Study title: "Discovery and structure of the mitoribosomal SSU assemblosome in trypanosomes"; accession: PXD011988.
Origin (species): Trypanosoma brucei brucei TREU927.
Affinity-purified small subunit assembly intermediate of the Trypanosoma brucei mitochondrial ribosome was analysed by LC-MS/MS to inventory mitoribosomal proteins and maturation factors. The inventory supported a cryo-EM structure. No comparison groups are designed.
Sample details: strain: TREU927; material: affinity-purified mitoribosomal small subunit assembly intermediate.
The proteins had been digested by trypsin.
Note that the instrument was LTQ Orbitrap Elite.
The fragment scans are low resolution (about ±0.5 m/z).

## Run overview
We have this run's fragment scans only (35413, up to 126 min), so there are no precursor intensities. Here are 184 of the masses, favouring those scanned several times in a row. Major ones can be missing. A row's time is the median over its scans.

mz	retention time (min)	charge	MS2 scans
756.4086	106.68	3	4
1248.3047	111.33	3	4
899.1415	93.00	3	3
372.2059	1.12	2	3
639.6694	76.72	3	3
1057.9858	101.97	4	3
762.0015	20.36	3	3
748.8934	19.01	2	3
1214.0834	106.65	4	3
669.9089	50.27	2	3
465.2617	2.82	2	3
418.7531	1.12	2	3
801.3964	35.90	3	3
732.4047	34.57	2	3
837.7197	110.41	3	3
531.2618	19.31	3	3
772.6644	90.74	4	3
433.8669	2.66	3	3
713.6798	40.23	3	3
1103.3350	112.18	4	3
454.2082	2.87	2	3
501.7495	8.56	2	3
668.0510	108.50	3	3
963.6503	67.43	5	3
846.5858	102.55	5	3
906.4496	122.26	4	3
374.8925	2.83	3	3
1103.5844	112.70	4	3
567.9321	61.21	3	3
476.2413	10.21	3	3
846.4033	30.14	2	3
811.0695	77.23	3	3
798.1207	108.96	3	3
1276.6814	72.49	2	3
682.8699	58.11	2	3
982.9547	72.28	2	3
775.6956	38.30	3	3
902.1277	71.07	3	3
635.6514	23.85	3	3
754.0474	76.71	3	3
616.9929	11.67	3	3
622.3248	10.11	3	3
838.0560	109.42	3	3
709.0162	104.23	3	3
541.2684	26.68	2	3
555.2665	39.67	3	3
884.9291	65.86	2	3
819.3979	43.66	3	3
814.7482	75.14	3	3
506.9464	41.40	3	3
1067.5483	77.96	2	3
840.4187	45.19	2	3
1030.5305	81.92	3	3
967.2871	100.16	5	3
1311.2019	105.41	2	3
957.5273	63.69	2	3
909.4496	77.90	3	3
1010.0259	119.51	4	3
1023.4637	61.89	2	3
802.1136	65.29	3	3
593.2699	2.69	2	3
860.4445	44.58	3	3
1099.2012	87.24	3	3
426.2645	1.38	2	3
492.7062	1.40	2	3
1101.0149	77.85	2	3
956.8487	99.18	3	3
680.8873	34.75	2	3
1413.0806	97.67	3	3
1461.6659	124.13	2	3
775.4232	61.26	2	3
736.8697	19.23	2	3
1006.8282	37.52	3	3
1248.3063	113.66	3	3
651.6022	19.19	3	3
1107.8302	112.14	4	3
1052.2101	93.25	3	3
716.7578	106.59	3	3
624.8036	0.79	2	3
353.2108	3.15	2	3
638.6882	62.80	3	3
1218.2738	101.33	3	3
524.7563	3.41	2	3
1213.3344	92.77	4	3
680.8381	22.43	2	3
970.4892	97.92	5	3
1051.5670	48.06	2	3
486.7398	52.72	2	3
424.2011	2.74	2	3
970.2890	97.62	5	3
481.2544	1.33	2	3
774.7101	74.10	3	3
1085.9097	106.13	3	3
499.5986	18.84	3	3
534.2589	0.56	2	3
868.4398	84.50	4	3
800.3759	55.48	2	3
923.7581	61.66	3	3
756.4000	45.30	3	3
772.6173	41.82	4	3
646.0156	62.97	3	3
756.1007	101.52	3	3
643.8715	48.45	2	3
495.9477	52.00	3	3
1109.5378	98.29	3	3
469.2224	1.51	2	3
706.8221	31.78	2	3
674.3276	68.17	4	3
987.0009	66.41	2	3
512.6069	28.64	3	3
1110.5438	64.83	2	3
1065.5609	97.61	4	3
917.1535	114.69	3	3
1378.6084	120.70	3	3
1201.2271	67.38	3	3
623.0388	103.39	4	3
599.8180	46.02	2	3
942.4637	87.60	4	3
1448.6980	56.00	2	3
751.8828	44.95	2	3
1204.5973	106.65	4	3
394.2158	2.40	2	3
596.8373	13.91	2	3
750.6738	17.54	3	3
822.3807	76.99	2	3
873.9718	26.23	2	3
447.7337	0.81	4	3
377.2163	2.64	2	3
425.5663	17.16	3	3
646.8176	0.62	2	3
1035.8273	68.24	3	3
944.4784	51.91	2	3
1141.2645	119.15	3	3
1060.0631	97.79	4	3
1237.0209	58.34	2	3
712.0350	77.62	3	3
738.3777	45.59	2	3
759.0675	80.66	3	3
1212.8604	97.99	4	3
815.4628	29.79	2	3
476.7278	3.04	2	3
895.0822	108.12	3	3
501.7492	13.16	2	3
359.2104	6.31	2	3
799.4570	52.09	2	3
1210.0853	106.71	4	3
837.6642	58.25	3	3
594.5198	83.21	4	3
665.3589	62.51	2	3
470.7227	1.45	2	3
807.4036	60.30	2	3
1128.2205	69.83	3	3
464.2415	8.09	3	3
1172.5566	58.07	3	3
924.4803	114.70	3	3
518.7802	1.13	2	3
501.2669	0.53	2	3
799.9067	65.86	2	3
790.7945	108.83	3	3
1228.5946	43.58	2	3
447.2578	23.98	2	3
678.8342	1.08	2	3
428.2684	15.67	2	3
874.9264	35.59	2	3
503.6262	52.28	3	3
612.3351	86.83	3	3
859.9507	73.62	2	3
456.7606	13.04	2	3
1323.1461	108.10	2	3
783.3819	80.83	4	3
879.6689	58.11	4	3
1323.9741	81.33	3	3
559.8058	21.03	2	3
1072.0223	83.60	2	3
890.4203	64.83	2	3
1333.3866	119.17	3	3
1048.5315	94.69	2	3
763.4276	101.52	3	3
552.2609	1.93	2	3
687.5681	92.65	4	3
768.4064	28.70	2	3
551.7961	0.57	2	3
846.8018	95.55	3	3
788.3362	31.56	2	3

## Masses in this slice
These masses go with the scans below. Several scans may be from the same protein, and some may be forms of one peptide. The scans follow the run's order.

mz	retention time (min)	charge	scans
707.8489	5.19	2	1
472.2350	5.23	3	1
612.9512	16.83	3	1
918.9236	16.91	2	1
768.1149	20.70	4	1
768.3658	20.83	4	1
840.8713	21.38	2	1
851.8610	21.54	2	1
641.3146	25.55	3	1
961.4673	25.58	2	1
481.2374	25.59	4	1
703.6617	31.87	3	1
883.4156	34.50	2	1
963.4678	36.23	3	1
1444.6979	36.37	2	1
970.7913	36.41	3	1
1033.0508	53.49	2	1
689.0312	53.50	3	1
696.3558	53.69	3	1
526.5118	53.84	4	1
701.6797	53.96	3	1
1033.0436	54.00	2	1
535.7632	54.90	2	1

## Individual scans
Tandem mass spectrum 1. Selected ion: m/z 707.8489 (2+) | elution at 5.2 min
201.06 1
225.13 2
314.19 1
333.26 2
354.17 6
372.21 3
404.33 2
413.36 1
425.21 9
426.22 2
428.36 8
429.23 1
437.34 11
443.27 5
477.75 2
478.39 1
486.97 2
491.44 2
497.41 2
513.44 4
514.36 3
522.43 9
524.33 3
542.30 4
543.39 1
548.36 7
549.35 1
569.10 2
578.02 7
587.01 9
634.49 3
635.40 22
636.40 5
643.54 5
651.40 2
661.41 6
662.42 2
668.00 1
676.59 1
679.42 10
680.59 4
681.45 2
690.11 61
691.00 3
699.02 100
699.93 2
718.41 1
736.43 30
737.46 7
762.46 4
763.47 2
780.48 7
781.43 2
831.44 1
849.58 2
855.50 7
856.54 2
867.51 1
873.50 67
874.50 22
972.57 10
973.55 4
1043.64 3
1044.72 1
Identified fragments: y3 = 333.26; y4 = 404.33; y5 = 491.44; y6 = 548.36; y7 = 635.40; y8 = 736.43; y9 = 873.50; y9^2 = 437.34; y10 = 972.57; y10^2 = 486.97; y11 = 1043.64; y11^2 = 522.43; y12^2 = 587.01; y13^2 = 643.54; b3 = 372.21; b4 = 443.27; b5 = 542.30; b6 = 679.42; b7 = 780.48; b8 = 867.51; y9-H2O = 855.50; y9-H2O^2 = 428.36; b2-H2O = 225.13; b3-H2O = 354.17; b4-H2O = 425.21; b5-H2O = 524.33; b6-H2O = 661.41; b7-H2O = 762.46; a6 = 651.40; parent-H2O^2 = 699.02; b5 13C = 543.39; y6 13C = 549.35; y7 13C = 636.40; b6-H2O 13C = 662.42; b6 13C = 680.59; y8 13C = 737.46; b7-H2O 13C = 763.47; b7 13C = 781.43; y9 13C = 874.50; y10 13C = 973.55; y11 13C = 1044.72
Match: ELEAVHTSGSASAR
Confidence in the match: almost certain

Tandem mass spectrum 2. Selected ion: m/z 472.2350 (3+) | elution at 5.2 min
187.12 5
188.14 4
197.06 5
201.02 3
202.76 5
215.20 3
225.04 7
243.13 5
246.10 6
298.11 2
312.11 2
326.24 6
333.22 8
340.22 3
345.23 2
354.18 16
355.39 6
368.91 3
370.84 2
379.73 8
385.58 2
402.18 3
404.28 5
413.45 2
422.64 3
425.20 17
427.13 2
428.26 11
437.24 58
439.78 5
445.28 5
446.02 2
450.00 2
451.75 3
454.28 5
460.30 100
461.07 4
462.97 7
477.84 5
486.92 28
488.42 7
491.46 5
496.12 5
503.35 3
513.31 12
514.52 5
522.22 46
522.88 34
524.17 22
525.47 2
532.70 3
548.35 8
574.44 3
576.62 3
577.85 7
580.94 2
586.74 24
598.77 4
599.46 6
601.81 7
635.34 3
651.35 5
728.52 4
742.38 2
Same neutral mass as scan 1, in a different charge state and at about the same time. Shared peaks include that scan's y3, y4, y6, y7, y9^2, y10^2, y11^2 and y12^2.
Identified fragments: y3 = 333.22; y4 = 404.28; y6 = 548.35; y7 = 635.34; y9^2 = 437.24; y10^2 = 486.92; y11^2 = 522.22; y12^2 = 586.74; b2 = 243.13; y9-H2O^2 = 428.26; y11-H2O^2 = 513.31; b3-H2O = 354.18; b5-H2O = 524.17; b4-H2O or b8-H2O^2 = 425.20
Match: ELEAVHTSGSASAR
Confidence in the match: almost certain

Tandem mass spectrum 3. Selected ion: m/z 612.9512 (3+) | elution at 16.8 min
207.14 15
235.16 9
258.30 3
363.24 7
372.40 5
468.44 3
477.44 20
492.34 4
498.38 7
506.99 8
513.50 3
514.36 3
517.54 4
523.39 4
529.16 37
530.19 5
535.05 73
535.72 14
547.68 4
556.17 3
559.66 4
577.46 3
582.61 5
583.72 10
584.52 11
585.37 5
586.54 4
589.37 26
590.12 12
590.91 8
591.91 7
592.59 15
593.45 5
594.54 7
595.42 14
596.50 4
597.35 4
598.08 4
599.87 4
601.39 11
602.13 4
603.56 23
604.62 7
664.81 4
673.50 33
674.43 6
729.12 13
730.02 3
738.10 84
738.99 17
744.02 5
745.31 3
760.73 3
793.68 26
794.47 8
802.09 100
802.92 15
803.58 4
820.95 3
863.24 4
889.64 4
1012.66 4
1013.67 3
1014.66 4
Identified fragments: y8^2 = 477.44; y11^2 = 673.50; y12^2 = 738.10; y13^2 = 802.09; b2 = 235.16; b3 = 363.24; b10^2 = 592.59; y12-H2O^2 = 729.12; y13-H2O^3 = 529.16; a2 = 207.14; y9^2 or y13^3 = 535.05; y14^3 or b5-NH3 = 589.37
Match: AYQENYDPTTYSTKR
Confidence in the match: highly likely

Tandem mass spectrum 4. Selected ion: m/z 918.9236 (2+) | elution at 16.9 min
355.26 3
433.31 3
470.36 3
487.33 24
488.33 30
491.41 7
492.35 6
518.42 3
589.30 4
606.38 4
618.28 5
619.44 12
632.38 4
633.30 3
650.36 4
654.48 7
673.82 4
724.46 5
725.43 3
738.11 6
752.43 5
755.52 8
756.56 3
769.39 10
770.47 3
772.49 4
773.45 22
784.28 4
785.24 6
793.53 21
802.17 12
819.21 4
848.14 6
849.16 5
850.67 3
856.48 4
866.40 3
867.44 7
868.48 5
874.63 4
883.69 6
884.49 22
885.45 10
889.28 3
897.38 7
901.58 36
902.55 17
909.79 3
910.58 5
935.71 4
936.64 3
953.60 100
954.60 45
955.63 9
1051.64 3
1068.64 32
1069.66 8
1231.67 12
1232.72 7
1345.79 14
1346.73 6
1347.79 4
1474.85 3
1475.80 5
Identified fragments: y4 = 491.41; y5 = 654.48; y6 = 755.52; y8 = 953.60; y9 = 1068.64; y10 = 1231.67; y11 = 1345.79; y12 = 1474.85; y12^2 = 738.11; y13^2 = 802.17; y14^2 = 883.69; b4 = 492.35; b5 = 606.38; b6 = 769.39; b7 = 884.49; y9-NH3 = 1051.64; b5-NH3 = 589.30; b6-NH3 = 752.43; b7-H2O = 866.40; b7-NH3 = 867.44; y6 13C = 756.56; b6 13C = 770.47; b7-NH3 13C = 868.48; b7 13C = 885.45; y8 13C = 954.60; y9 13C = 1069.66; y10 13C = 1232.72
Match: AYQENYDPTTYSTKR
Confidence in the match: almost certain

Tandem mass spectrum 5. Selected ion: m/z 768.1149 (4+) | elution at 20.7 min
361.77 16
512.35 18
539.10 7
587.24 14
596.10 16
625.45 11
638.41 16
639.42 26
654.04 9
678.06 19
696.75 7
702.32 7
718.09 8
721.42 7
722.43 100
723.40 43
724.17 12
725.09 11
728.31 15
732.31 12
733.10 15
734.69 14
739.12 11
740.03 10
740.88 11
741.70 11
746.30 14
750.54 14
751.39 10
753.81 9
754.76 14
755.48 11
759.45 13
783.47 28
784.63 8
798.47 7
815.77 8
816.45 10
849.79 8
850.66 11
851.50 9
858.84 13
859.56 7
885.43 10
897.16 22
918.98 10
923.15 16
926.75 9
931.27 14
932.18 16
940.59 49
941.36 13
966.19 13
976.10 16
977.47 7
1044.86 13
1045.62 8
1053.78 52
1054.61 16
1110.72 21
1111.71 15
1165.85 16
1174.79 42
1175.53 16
Identified fragments: y4 = 512.35; y5 = 625.45; y6 = 722.43; y6^2 = 361.77; y7 = 850.66; y10^2 = 596.10; y11^2 = 639.42; y14^2 = 858.84; y22^3 = 885.43; y23^3 = 918.98; y26^3 = 976.10; b14^2 = 678.06; b17^2 = 897.16; b18^2 = 940.59; b20^2 = 1053.78; b21^2 = 1110.72; b22^2 = 1174.79; y6 13C = 723.40
Match: GSGGGTTAEHKQQDQFYSPENQPISLHR
Confidence in the match: almost certain

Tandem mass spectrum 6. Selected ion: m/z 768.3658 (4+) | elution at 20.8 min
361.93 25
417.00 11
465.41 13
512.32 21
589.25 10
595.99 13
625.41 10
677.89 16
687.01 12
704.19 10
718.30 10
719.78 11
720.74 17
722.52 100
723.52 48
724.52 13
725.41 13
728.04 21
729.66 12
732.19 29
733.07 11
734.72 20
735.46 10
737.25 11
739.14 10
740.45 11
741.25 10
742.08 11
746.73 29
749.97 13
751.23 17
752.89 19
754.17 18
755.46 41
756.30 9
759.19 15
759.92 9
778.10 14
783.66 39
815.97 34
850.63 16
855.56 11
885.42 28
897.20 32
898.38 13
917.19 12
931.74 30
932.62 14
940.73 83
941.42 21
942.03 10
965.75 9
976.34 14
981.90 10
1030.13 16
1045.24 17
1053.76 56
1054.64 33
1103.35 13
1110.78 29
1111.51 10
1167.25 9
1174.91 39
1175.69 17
Identified fragments: y4 = 512.32; y5 = 625.41; y6 = 722.52; y6^2 = 361.93; y7 = 850.63; y10^2 = 595.99; b8 = 589.25; b9 = 718.30; b10 = 855.56; b12 = 1111.51; b14^2 = 677.89; b15^2 = 742.08; b17^2 = 897.20; b18^2 = 940.73; b20^2 = 1053.76; b21^2 = 1110.78; b22^2 = 1174.91; b22^3 = 783.66; y6 13C = 723.52
Match: GSGGGTTAEHKQQDQFYSPENQPISLHR isolated at M+1
Confidence in the match: about even
Other contenders: GSGGGTTAEHKQQDQ[Deamidated]FYSPENQPISLHR - less likely; GSGGGTTAEHKQQ[Deamidated]DQFYSPENQPISLHR - less likely; GSGGGTTAEHKQ[Deamidated]QDQFYSPENQPISLHR - less likely

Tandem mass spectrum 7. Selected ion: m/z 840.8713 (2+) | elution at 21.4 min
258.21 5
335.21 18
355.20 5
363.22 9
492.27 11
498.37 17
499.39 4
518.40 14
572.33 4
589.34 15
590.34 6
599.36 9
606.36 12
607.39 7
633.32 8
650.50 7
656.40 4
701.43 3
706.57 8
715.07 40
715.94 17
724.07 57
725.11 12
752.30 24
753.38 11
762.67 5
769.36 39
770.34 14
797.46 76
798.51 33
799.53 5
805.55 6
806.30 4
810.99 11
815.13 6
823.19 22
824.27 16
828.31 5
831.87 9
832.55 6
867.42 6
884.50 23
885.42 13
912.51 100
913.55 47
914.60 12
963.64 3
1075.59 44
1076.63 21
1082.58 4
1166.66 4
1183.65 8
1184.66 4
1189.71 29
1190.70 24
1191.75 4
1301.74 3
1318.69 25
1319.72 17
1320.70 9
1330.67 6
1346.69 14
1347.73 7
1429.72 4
Relative to scan 4, this peptide measures about 156.10 Da lighter. Shared peaks include scan 4's b4, b5, b6 and b7. Shifted by that mass: scan 4's y5 to 498.37 (y4 here), y6 to 599.36 (y5 here), y8 to 797.46 (y7 here), y9 to 912.51 (y8 here), y10 to 1075.59 (y9 here).
Identified fragments: y4 = 498.37; y5 = 599.36; y7 = 797.46; y8 = 912.51; y9 = 1075.59; y10 = 1189.71; y11 = 1318.69; y12^2 = 724.07; y13^2 = 805.55; b3 = 363.22; b4 = 492.27; b5 = 606.36; b6 = 769.36; b7 = 884.50; b9 = 1082.58; b10 = 1183.65; b11 = 1346.69; y11-NH3 = 1301.74; y12-NH3 = 1429.72; y12-H2O^2 = 715.07; b5-NH3 = 589.34; b6-NH3 = 752.30; b7-NH3 = 867.42; b10-NH3 = 1166.66; y3 or a3 = 335.21; parent-H2O^2 = 831.87; y4 13C = 499.39; b5-NH3 13C = 590.34; b6-NH3 13C = 753.38; b6 13C = 770.34; y7 13C = 798.51; b7 13C = 885.42; y8 13C = 913.55; y9 13C = 1076.63; b10 13C = 1184.66; y10 13C = 1190.70; y11 13C = 1319.72; b11 13C = 1347.73
Match: AYQENYDPTTYSTK
Confidence in the match: almost certain

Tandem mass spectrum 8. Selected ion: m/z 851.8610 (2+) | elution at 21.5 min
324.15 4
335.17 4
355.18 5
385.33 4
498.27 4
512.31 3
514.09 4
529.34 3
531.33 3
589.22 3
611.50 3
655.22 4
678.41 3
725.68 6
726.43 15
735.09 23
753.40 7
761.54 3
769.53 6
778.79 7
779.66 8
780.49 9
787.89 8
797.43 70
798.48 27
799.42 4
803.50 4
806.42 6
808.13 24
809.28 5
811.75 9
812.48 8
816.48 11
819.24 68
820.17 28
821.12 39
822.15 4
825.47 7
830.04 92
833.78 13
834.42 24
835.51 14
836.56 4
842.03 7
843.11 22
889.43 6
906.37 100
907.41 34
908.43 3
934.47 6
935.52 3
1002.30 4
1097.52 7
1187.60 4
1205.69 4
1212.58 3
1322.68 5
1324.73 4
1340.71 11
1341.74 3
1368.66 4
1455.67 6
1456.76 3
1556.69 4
Against scan 7, this peptide measures about 21.98 Da heavier. Recurring here: that scan's b6, y4 and y7. Moved by the same mass: scan 7's b7 to 906.37, b10 to 1205.69, b11 to 1368.66, y8 to 934.47, y9 to 1097.52.
Identified fragments: y4 = 498.27; y7 = 797.43; y8 = 934.47; y9 = 1097.52; y11 = 1340.71; y12^2 = 735.09; y13^2 = 816.48; b6 = 769.53; b7 = 906.37; b10 = 1205.69; b11 = 1368.66; b12 = 1455.67; b13 = 1556.69; y7-NH3 = 780.49; y11-H2O = 1322.68; b5-NH3 = 589.22; b7-NH3 = 889.43; b10-H2O = 1187.60; parent-H2O^2 = 843.11; y7 13C = 798.48; b7 13C = 907.41; y8 13C = 935.52; y11 13C = 1341.74; b12 13C = 1456.76
Match: AYQENYDPTTYSTK plus a sodium ion in place of a proton (+21.982 Da), site not determined
Confidence in the match: highly likely

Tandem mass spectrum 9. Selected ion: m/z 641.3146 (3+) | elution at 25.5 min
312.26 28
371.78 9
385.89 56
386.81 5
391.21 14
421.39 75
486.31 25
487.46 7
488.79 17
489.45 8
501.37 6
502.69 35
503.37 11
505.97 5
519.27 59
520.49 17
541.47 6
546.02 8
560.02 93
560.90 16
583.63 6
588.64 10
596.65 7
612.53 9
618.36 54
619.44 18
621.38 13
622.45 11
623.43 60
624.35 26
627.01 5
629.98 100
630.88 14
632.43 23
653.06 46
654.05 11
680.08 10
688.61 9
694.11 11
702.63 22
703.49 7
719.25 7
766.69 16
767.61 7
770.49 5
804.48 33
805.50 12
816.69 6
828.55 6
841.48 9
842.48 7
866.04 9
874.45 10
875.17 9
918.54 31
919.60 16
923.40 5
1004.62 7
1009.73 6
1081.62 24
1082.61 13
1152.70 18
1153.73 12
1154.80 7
Identified fragments: y3 = 391.21; y4 = 519.27; y5 = 618.36; y6 = 804.48; y7 = 918.54; y8 = 1081.62; y8^2 = 541.47; y9 = 1152.70; b4 = 486.31; b5 = 623.43; b5^2 = 312.26; b6 = 770.49; b6^2 = 385.89; b7 = 841.48; b7^2 = 421.39; b8 = 1004.62; b8^2 = 502.69; b9^2 = 560.02; b10^2 = 653.06; b11^2 = 702.63; b12^2 = 766.69; y4-H2O = 501.37; b14^2 or y14-H2O^2 = 874.45; b4 13C = 487.46; y5 13C = 619.44; b5 13C = 624.35; y6 13C = 805.50; y7 13C = 919.60; y8 13C = 1082.61; y9 13C = 1153.73
Match: RTVEHFAYNWVQTDR
Confidence in the match: almost certain

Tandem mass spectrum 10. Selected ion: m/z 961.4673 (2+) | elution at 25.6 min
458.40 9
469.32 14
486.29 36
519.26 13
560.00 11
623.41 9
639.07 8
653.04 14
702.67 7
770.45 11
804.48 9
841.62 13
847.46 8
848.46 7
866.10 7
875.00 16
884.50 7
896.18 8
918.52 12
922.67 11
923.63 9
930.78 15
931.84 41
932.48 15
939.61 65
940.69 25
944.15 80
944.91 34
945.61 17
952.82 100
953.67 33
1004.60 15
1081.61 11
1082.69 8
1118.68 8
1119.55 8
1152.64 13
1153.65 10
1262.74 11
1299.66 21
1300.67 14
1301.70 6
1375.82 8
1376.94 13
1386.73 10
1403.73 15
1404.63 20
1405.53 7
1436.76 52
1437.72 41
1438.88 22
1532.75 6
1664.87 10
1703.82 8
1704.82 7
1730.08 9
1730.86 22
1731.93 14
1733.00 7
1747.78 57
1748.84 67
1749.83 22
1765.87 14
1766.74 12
The same neutral mass as scan 9, in a different charge state and at about the same time. The peaks in common include scan 9's b9^2, b10^2, b11^2, y4, y6, y7, y8 and y9.
Identified fragments: y4 = 519.26; y6 = 804.48; y7 = 918.52; y8 = 1081.61; y9 = 1152.64; y10 = 1299.66; y11 = 1436.76; y13 = 1664.87; y14 = 1765.87; b4 = 486.29; b5 = 623.41; b6 = 770.45; b7 = 841.62; b8 = 1004.60; b9 = 1118.68; b9^2 = 560.00; b10^2 = 653.04; b11 = 1403.73; b11^2 = 702.67; b14 = 1747.78; y14-NH3 = 1748.84; b4-NH3 = 469.32; b11-NH3 = 1386.73; b14-NH3 = 1730.86; a4 = 458.40; a11 = 1375.82; parent-H2O^2 = 952.82; y8 13C = 1082.69; y9 13C = 1153.65; y10 13C = 1300.67; y11 13C = 1437.72; b14-NH3 13C = 1731.93; y14-NH3 13C = 1749.83; y14 13C = 1766.74
Match: RTVEHFAYNWVQTDR
Confidence in the match: almost certain

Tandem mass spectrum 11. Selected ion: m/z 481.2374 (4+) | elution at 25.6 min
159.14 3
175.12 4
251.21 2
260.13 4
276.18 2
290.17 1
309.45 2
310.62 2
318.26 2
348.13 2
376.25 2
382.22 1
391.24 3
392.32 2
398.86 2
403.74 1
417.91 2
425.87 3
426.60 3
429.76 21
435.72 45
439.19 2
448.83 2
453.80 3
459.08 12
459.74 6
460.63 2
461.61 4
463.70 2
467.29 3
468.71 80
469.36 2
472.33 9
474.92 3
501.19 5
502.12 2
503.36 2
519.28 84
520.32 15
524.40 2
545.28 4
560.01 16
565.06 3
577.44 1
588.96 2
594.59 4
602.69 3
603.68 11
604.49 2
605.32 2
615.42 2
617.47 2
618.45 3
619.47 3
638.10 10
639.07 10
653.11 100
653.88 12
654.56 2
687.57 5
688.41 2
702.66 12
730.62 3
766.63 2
The same neutral mass as scan 10, in a different charge state and at about the same time. The peaks in common include scan 10's b9^2, b10^2, b11^2 and y4.
Identified fragments: y1 = 175.12; y3 = 391.24; y4 = 519.28; y5 = 618.45; y7^2 = 459.74; b9^2 = 560.01; b10^2 = 653.11; b10^3 = 435.72; b11^2 = 702.66; b11^3 = 468.71; immonium W = 159.14; y4 13C = 520.32
Match: RTVEHFAYNWVQTDR
Confidence in the match: almost certain

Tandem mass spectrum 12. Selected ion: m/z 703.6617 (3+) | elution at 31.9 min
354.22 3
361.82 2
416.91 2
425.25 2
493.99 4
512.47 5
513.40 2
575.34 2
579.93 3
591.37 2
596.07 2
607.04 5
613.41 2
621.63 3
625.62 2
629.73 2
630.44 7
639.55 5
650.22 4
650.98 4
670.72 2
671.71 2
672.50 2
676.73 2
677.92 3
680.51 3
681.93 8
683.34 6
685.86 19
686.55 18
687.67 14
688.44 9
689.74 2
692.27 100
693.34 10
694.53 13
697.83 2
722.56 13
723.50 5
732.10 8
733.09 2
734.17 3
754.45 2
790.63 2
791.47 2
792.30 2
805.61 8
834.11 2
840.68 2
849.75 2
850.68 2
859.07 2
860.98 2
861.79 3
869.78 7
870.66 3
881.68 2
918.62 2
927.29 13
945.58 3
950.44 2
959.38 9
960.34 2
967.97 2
Identified fragments: y3 = 425.25; y6 = 722.56; y12^2 = 732.10; y13^2 = 805.61; y15^2 = 927.29; b11^2 = 694.53; b16^2 = 967.97; b16-NH3^2 or b16-H2O^2 = 959.38; y6 13C = 723.50
Match: QQDQFYSPENQPISLHR plus a sodium ion in place of a proton (+21.982 Da), site not determined
Confidence in the match: highly likely

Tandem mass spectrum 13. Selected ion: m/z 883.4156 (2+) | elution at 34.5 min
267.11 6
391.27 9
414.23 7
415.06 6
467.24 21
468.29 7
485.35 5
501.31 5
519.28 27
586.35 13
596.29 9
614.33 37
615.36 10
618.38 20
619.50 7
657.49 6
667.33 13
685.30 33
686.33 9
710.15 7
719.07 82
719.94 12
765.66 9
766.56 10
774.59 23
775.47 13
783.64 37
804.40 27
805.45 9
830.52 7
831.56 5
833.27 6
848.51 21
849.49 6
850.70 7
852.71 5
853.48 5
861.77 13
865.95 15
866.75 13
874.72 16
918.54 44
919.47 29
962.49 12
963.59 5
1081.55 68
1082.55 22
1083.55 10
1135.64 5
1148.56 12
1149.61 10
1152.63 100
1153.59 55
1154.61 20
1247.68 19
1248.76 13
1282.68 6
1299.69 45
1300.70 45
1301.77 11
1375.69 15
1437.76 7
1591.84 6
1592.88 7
Against scan 10, this peptide measures about 156.10 Da lighter. Recurring here: that scan's y4, y6, y7, y8, y9 and y10. Moved by the same mass: that scan's b5 to 467.24 (b4 here), b6 to 614.33 (b5 here), b7 to 685.30 (b6 here), b8 to 848.51 (b7 here), b9 to 962.49 (b8 here).
Identified fragments: y3 = 391.27; y4 = 519.28; y5 = 618.38; y6 = 804.40; y7 = 918.54; y8 = 1081.55; y9 = 1152.63; y10 = 1299.69; y11^2 = 719.07; y12^2 = 783.64; b4 = 467.24; b5 = 614.33; b6 = 685.30; b7 = 848.51; b8 = 962.49; b9 = 1148.56; b10 = 1247.68; b11 = 1375.69; b13 = 1591.84; y4-H2O = 501.31; y9-NH3 = 1135.64; y10-NH3 = 1282.68; y12-H2O^2 = 774.59; b5-H2O = 596.29; b6-H2O = 667.33; b7-H2O = 830.52; a5 = 586.35; a6 = 657.49; parent-H2O^2 = 874.72; b4 13C = 468.29; b5 13C = 615.36; y5 13C = 619.50; b6 13C = 686.33; y6 13C = 805.45; b7-H2O 13C = 831.56; b7 13C = 849.49; y7 13C = 919.47; b8 13C = 963.59; y8 13C = 1082.55; b9 13C = 1149.61; y9 13C = 1153.59; b10 13C = 1248.76; y10 13C = 1300.70
Match: TVEHFAYNWVQTDR
Confidence in the match: almost certain

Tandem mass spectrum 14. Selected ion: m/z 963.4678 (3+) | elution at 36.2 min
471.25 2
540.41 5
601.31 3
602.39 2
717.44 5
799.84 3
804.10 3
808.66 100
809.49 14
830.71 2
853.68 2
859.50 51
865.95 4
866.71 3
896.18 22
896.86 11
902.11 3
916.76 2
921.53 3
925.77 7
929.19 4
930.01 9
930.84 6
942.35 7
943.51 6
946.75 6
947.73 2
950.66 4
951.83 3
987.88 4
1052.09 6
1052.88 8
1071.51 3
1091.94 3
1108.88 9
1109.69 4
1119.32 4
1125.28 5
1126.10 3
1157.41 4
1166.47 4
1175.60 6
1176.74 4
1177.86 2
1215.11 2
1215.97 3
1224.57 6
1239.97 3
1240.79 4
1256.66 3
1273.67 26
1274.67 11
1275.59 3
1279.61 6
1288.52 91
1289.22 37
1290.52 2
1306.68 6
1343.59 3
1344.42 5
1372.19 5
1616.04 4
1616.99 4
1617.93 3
Identified fragments: y8 = 950.66; y14^2 = 808.66; y15^2 = 865.95; y16^2 = 930.01; y18^2 = 1052.09; y19^2 = 1108.88; y22^2 = 1288.52; y22^3 = 859.50; b11 = 1273.67; b22^2 = 1224.57; y23-H2O^3 or y23-NH3^3 = 896.18; y8 13C = 951.83; b11 13C = 1274.67
Match: NAQPFDIEDKDPQGVQRPSPEVYMK
Confidence in the match: almost certain

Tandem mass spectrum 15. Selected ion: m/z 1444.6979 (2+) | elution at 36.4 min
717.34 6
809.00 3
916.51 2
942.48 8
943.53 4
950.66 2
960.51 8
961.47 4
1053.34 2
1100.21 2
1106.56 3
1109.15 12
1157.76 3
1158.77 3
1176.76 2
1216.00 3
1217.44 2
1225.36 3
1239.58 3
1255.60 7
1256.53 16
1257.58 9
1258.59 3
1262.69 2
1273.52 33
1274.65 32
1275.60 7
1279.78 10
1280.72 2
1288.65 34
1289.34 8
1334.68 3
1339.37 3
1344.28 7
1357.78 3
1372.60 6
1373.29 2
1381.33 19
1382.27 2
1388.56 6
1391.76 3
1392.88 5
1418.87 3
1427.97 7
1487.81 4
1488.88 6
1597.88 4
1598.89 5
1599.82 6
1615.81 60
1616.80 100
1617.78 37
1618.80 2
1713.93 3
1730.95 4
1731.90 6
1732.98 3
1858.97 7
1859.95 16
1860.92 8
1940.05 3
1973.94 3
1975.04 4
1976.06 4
Identified fragments: y9 = 1106.56; y14 = 1615.81; y15 = 1730.95; y16 = 1858.97; y17 = 1973.94; y21^2 = 1239.58; b11 = 1273.52; y12-H2O = 1372.60; y14-H2O = 1597.88; y14-NH3 = 1598.89; y15-NH3 = 1713.93; b11-H2O = 1255.60; b11-NH3 = 1256.53; b11-NH3 13C = 1257.58; b11 13C = 1274.65; y14-NH3 13C = 1599.82
Match: NAQPFDIEDKDPQGVQRPSPEVYMK
Confidence in the match: highly likely

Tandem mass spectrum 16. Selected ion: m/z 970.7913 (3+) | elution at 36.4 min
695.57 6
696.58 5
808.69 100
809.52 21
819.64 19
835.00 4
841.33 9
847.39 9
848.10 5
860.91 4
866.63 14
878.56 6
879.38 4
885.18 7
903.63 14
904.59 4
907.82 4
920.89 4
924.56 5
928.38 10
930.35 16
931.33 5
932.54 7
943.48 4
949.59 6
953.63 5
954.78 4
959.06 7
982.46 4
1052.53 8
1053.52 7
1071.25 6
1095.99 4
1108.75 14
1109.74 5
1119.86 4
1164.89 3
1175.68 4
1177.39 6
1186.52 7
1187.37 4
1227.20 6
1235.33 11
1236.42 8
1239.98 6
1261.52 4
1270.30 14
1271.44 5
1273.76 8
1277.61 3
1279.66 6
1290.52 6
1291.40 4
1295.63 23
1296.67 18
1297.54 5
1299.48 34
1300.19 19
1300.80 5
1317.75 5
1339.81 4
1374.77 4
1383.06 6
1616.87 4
Identified fragments: y14^2 = 808.69; y16^2 = 930.35; y19^2 = 1108.75; y22^2 = 1299.48; b9 = 1052.53; b11 = 1295.63; y8-H2O = 932.54; b11-H2O = 1277.61; b9 13C = 1053.52; b11 13C = 1296.67
Match: NAQPFDIEDKDPQGVQRPSPEVYMK with a sodium ion in place of a proton (+21.982 Da); the site is not settled
Confidence in the match: about even

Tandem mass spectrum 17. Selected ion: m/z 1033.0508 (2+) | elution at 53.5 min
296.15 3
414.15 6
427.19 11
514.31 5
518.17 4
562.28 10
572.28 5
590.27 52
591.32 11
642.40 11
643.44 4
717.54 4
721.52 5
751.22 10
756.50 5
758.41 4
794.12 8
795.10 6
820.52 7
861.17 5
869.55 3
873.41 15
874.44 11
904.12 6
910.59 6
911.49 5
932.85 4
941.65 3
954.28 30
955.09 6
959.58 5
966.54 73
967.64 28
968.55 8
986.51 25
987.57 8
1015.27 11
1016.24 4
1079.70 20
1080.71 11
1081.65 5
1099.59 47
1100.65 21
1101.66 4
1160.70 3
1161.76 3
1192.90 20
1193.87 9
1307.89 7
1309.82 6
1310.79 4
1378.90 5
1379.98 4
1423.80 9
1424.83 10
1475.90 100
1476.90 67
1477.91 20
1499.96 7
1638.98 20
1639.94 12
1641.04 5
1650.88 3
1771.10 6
Identified fragments: y6 = 642.40; y7 = 756.50; y8 = 869.55; y9 = 966.54; y10 = 1079.70; y11 = 1192.90; y12 = 1307.89; y13 = 1378.90; y14 = 1475.90; y15 = 1638.98; y17^2 = 954.28; b3 = 296.15; b4 = 427.19; b5 = 590.27; b7 = 758.41; b8 = 873.41; b9 = 986.51; b10 = 1099.59; b12 = 1309.82; b13 = 1423.80; b17^2 = 910.59; b5-H2O = 572.28; a5 = 562.28; b5 13C = 591.32; y6 13C = 643.44; y9 13C = 967.64; b9 13C = 987.57; y10 13C = 1080.71; b10 13C = 1100.65; y11 13C = 1193.87; b12 13C = 1310.79; y13 13C = 1379.98; y14 13C = 1476.90; y15 13C = 1639.94
Match: TGHMYPADILPLNPEAVVK
Confidence in the match: highly likely

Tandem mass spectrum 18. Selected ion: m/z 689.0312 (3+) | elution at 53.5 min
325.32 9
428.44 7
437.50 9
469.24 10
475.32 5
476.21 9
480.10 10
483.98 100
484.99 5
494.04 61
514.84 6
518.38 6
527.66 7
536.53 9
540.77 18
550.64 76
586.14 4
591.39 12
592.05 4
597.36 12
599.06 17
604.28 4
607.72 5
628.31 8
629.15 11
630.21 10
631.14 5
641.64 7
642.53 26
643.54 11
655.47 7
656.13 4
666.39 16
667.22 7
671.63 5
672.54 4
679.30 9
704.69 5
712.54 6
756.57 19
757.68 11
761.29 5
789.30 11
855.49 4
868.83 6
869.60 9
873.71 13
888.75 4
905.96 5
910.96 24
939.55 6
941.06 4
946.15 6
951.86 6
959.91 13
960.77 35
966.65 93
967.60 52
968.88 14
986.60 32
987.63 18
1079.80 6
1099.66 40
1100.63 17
The same neutral mass as scan 17, at another charge and at about the same time. Recurring here: scan 17's b9, b10, y6, y7, y8, y9 and y10.
Identified fragments: y6 = 642.53; y7 = 756.57; y8 = 869.60; y9 = 966.65; y9^2 = 483.98; y10 = 1079.80; y10^2 = 540.77; y11^2 = 597.36; b8^2 = 437.50; b9 = 986.60; b9^2 = 494.04; b10 = 1099.66; b10^2 = 550.64; b11^2 = 599.06; b13^2 = 712.54; b8-H2O = 855.49; y6 13C = 643.54; y7 13C = 757.68; y9 13C = 967.60; b9 13C = 987.63; b10 13C = 1100.63
Match: TGHMYPADILPLNPEAVVK
Confidence in the match: highly likely

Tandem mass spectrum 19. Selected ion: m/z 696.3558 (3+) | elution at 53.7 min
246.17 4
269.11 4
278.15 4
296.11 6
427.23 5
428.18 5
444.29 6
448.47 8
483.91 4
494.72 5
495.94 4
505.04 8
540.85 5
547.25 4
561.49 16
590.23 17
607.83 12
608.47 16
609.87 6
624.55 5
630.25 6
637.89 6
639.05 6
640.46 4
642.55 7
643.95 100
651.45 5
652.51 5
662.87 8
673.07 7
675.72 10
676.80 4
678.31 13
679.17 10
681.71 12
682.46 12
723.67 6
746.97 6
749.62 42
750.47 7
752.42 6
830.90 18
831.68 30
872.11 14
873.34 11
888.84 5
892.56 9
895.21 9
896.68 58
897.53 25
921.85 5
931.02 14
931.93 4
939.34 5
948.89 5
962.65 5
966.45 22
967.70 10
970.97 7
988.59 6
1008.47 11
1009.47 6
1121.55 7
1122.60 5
Against scan 17, this peptide measures about 21.96 Da heavier. Shared peaks include that scan's b3, b4, b5 and y9. Moved by the same mass: scan 17's b8 to 895.21, b9 to 1008.47, b10 to 1121.55.
Identified fragments: y2 = 246.17; y9 = 966.45; y9^2 = 483.91; y14^2 = 749.62; y15^2 = 830.90; y16^2 = 896.68; y17^3 = 643.95; y18^3 = 662.87; b3 = 296.11; b4 = 427.23; b5 = 590.23; b8 = 895.21; b8^2 = 448.47; b9 = 1008.47; b10 = 1121.55; b10^2 = 561.49; b11^2 = 609.87; b16^2 = 872.11; b18^2 = 970.97; b3-H2O = 278.15; b9 13C = 1009.47; b10 13C = 1122.60
Match: TGHMYPADILPLNPEAVVK + a sodium ion in place of a proton (+21.982 Da) (site open)
Confidence in the match: highly likely

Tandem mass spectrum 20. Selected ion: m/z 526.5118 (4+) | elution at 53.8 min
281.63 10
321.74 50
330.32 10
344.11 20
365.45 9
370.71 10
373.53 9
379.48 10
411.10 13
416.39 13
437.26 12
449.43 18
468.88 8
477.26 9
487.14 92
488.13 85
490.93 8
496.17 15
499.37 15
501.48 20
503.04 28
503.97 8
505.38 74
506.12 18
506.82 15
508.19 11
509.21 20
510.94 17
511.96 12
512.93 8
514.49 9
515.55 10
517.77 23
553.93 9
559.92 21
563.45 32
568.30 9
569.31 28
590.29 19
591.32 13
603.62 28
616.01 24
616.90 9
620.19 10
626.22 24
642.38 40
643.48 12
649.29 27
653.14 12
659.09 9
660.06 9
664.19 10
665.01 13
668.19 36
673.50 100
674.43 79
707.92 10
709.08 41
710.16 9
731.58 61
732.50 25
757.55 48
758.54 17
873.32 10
Identified fragments: none
Match: unassigned

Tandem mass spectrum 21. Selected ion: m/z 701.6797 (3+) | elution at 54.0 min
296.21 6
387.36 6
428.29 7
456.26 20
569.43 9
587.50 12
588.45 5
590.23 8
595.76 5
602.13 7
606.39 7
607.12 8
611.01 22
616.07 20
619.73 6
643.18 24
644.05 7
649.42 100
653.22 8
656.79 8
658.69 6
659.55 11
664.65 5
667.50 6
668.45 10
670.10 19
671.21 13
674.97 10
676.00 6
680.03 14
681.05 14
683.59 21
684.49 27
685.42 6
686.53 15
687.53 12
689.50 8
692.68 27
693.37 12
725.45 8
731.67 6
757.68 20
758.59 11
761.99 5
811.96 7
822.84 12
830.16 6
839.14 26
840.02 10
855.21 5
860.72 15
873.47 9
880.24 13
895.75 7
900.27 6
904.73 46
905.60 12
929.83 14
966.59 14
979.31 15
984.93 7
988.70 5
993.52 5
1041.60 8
Relative to scan 17, the neutral mass is about 37.93 Da heavier. The peaks in common include scan 17's b3, b5 and y9. Moved by the same mass, divided by the ion's charge: scan 17's b17^2 to 929.83.
Identified fragments: y9 = 966.59; y14^2 = 757.68; y15^2 = 839.14; y16^2 = 904.73; y17^3 = 649.42; b3 = 296.21; b5 = 590.23; b8^2 = 456.26; b10^2 = 569.43; b16^2 = 880.24; b17^2 = 929.83; b18^2 = 979.31
Match: TGHMYPADILPLNPEAVVK and a calcium ion in place of two protons (+37.947 Da), position not fixed by the fragments
Confidence in the match: highly likely

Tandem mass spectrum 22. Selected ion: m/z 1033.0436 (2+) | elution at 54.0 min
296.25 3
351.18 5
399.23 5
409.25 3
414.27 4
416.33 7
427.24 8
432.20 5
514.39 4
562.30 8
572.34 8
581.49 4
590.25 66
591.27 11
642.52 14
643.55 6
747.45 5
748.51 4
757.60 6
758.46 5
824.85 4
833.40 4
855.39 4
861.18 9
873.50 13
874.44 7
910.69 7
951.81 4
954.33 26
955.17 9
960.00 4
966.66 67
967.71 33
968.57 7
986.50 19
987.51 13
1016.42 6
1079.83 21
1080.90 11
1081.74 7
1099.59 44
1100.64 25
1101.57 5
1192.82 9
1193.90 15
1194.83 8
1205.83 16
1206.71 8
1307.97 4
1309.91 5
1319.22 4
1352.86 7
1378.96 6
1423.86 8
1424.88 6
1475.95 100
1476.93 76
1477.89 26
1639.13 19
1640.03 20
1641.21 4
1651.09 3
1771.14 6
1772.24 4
Same neutral mass as scan 18, at another charge and at about the same time. Recurring here: scan 18's b9, b10, y6, y9 and y10.
Identified fragments: y4 = 416.33; y6 = 642.52; y9 = 966.66; y10 = 1079.83; y11 = 1192.82; y12 = 1307.97; y13 = 1378.96; y14 = 1475.95; y15 = 1639.13; y17^2 = 954.33; b3 = 296.25; b4 = 427.24; b5 = 590.25; b7 = 758.46; b8 = 873.50; b9 = 986.50; b10 = 1099.59; b13 = 1423.86; b16^2 = 861.18; b4-H2O = 409.25; b5-H2O = 572.34; b8-H2O = 855.39; a4 = 399.23; a5 = 562.30; b5 13C = 591.27; y6 13C = 643.55; b8 13C = 874.44; y9 13C = 967.71; b9 13C = 987.51; y10 13C = 1080.90; b10 13C = 1100.64; b13 13C = 1424.88; y14 13C = 1476.93; y15 13C = 1640.03
Match: TGHMYPADILPLNPEAVVK
Confidence in the match: almost certain

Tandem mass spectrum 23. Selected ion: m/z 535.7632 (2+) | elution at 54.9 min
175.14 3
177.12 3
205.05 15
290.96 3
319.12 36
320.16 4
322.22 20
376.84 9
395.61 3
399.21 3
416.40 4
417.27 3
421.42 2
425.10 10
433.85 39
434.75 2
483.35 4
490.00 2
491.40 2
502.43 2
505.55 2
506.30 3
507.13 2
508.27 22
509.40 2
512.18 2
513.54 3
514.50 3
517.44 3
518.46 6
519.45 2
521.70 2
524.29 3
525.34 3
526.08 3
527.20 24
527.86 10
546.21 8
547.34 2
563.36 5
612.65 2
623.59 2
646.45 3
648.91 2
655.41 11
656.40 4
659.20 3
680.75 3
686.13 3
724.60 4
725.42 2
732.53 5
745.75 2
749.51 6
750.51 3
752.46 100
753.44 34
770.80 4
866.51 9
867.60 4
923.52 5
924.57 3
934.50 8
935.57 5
Identified fragments: y1 = 175.14; y2 = 322.22; y3 = 508.27; y4 = 655.41; y5 = 752.46; y5^2 = 376.84; y6 = 866.51; y6^2 = 433.85; y7 = 923.52; b2 = 205.05; b3 = 319.12; b4 = 416.40; b5 = 563.36; b6 = 749.51; y3-NH3 = 491.40; b4-NH3 = 399.21; b5-NH3 = 546.21; a2 = 177.12; y3 13C = 509.40; b5-NH3 13C = 547.34; y4 13C = 656.40; b6 13C = 750.51; y5 13C = 753.44; y6 13C = 867.60; y7 13C = 924.57
Match: FGNPFWFR
Confidence in the match: almost certain

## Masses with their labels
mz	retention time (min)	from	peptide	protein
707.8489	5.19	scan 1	ELEAVHTSGSASAR	Mitochondrial ribosomal protein S18 (Q38AS2)
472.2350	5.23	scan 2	ELEAVHTSGSASAR	Mitochondrial ribosomal protein S18 (Q38AS2)
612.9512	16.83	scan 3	AYQENYDPTTYSTKR	Mitochondrial ribosomal protein S18 (Q38AS2)
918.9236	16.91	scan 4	AYQENYDPTTYSTKR	Mitochondrial ribosomal protein S18 (Q38AS2)
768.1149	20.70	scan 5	GSGGGTTAEHKQQDQFYSPENQPISLHR	Mitochondrial ribosomal protein S18 (Q38AS2)
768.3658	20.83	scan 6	GSGGGTTAEHKQQDQFYSPENQPISLHR isolated at M+1 (modification uncertain)	Mitochondrial ribosomal protein S18 (Q38AS2)
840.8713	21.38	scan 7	AYQENYDPTTYSTK	Mitochondrial ribosomal protein S18 (Q38AS2)
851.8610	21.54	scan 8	AYQENYDPTTYSTK and a sodium ion in place of a proton (+21.982 Da), position not fixed by the fragments	Mitochondrial ribosomal protein S18 (Q38AS2)
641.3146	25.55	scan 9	RTVEHFAYNWVQTDR	Mitochondrial ribosomal protein S18 (Q38AS2)
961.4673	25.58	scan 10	RTVEHFAYNWVQTDR	Mitochondrial ribosomal protein S18 (Q38AS2)
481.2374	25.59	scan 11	RTVEHFAYNWVQTDR	Mitochondrial ribosomal protein S18 (Q38AS2)
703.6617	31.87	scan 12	QQDQFYSPENQPISLHR with a sodium ion in place of a proton (+21.982 Da); the site is not settled	Mitochondrial ribosomal protein S18 (Q38AS2)
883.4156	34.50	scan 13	TVEHFAYNWVQTDR	Mitochondrial ribosomal protein S18 (Q38AS2)
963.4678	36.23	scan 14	NAQPFDIEDKDPQGVQRPSPEVYMK	Mitochondrial ribosomal protein S18 (Q38AS2)
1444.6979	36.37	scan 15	NAQPFDIEDKDPQGVQRPSPEVYMK	Mitochondrial ribosomal protein S18 (Q38AS2)
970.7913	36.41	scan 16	NAQPFDIEDKDPQGVQRPSPEVYMK with a sodium ion in place of a proton (+21.982 Da); the site is not settled (only a guess)	Mitochondrial ribosomal protein S18 (Q38AS2), if the peptide is right
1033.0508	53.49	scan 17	TGHMYPADILPLNPEAVVK	Mitochondrial ribosomal protein S18 (Q38AS2)
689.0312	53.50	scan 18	TGHMYPADILPLNPEAVVK	Mitochondrial ribosomal protein S18 (Q38AS2)
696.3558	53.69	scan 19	TGHMYPADILPLNPEAVVK plus a sodium ion in place of a proton (+21.982 Da), site not determined	Mitochondrial ribosomal protein S18 (Q38AS2)
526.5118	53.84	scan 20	unknown	-
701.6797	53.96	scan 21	TGHMYPADILPLNPEAVVK + a calcium ion in place of two protons (+37.947 Da) (site open)	Mitochondrial ribosomal protein S18 (Q38AS2)
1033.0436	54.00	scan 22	TGHMYPADILPLNPEAVVK	Mitochondrial ribosomal protein S18 (Q38AS2)
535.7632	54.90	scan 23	FGNPFWFR	Mitochondrial ribosomal protein S18 (Q38AS2)

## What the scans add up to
- Scans 1, 2, 3, 4, 5, 6, 7, 8, 9, 10, 11, 12, 13, 14, 15, 17, 18, 19, 21, 22 and 23: 10 peptides of Mitochondrial ribosomal protein S18 (Tb10.6k15.3900, Q38AS2). These scans cover residues 99-123, 139-157, 174-181, 189-217 and 224-265 of its 320 residues. Scan 16 may belong here too.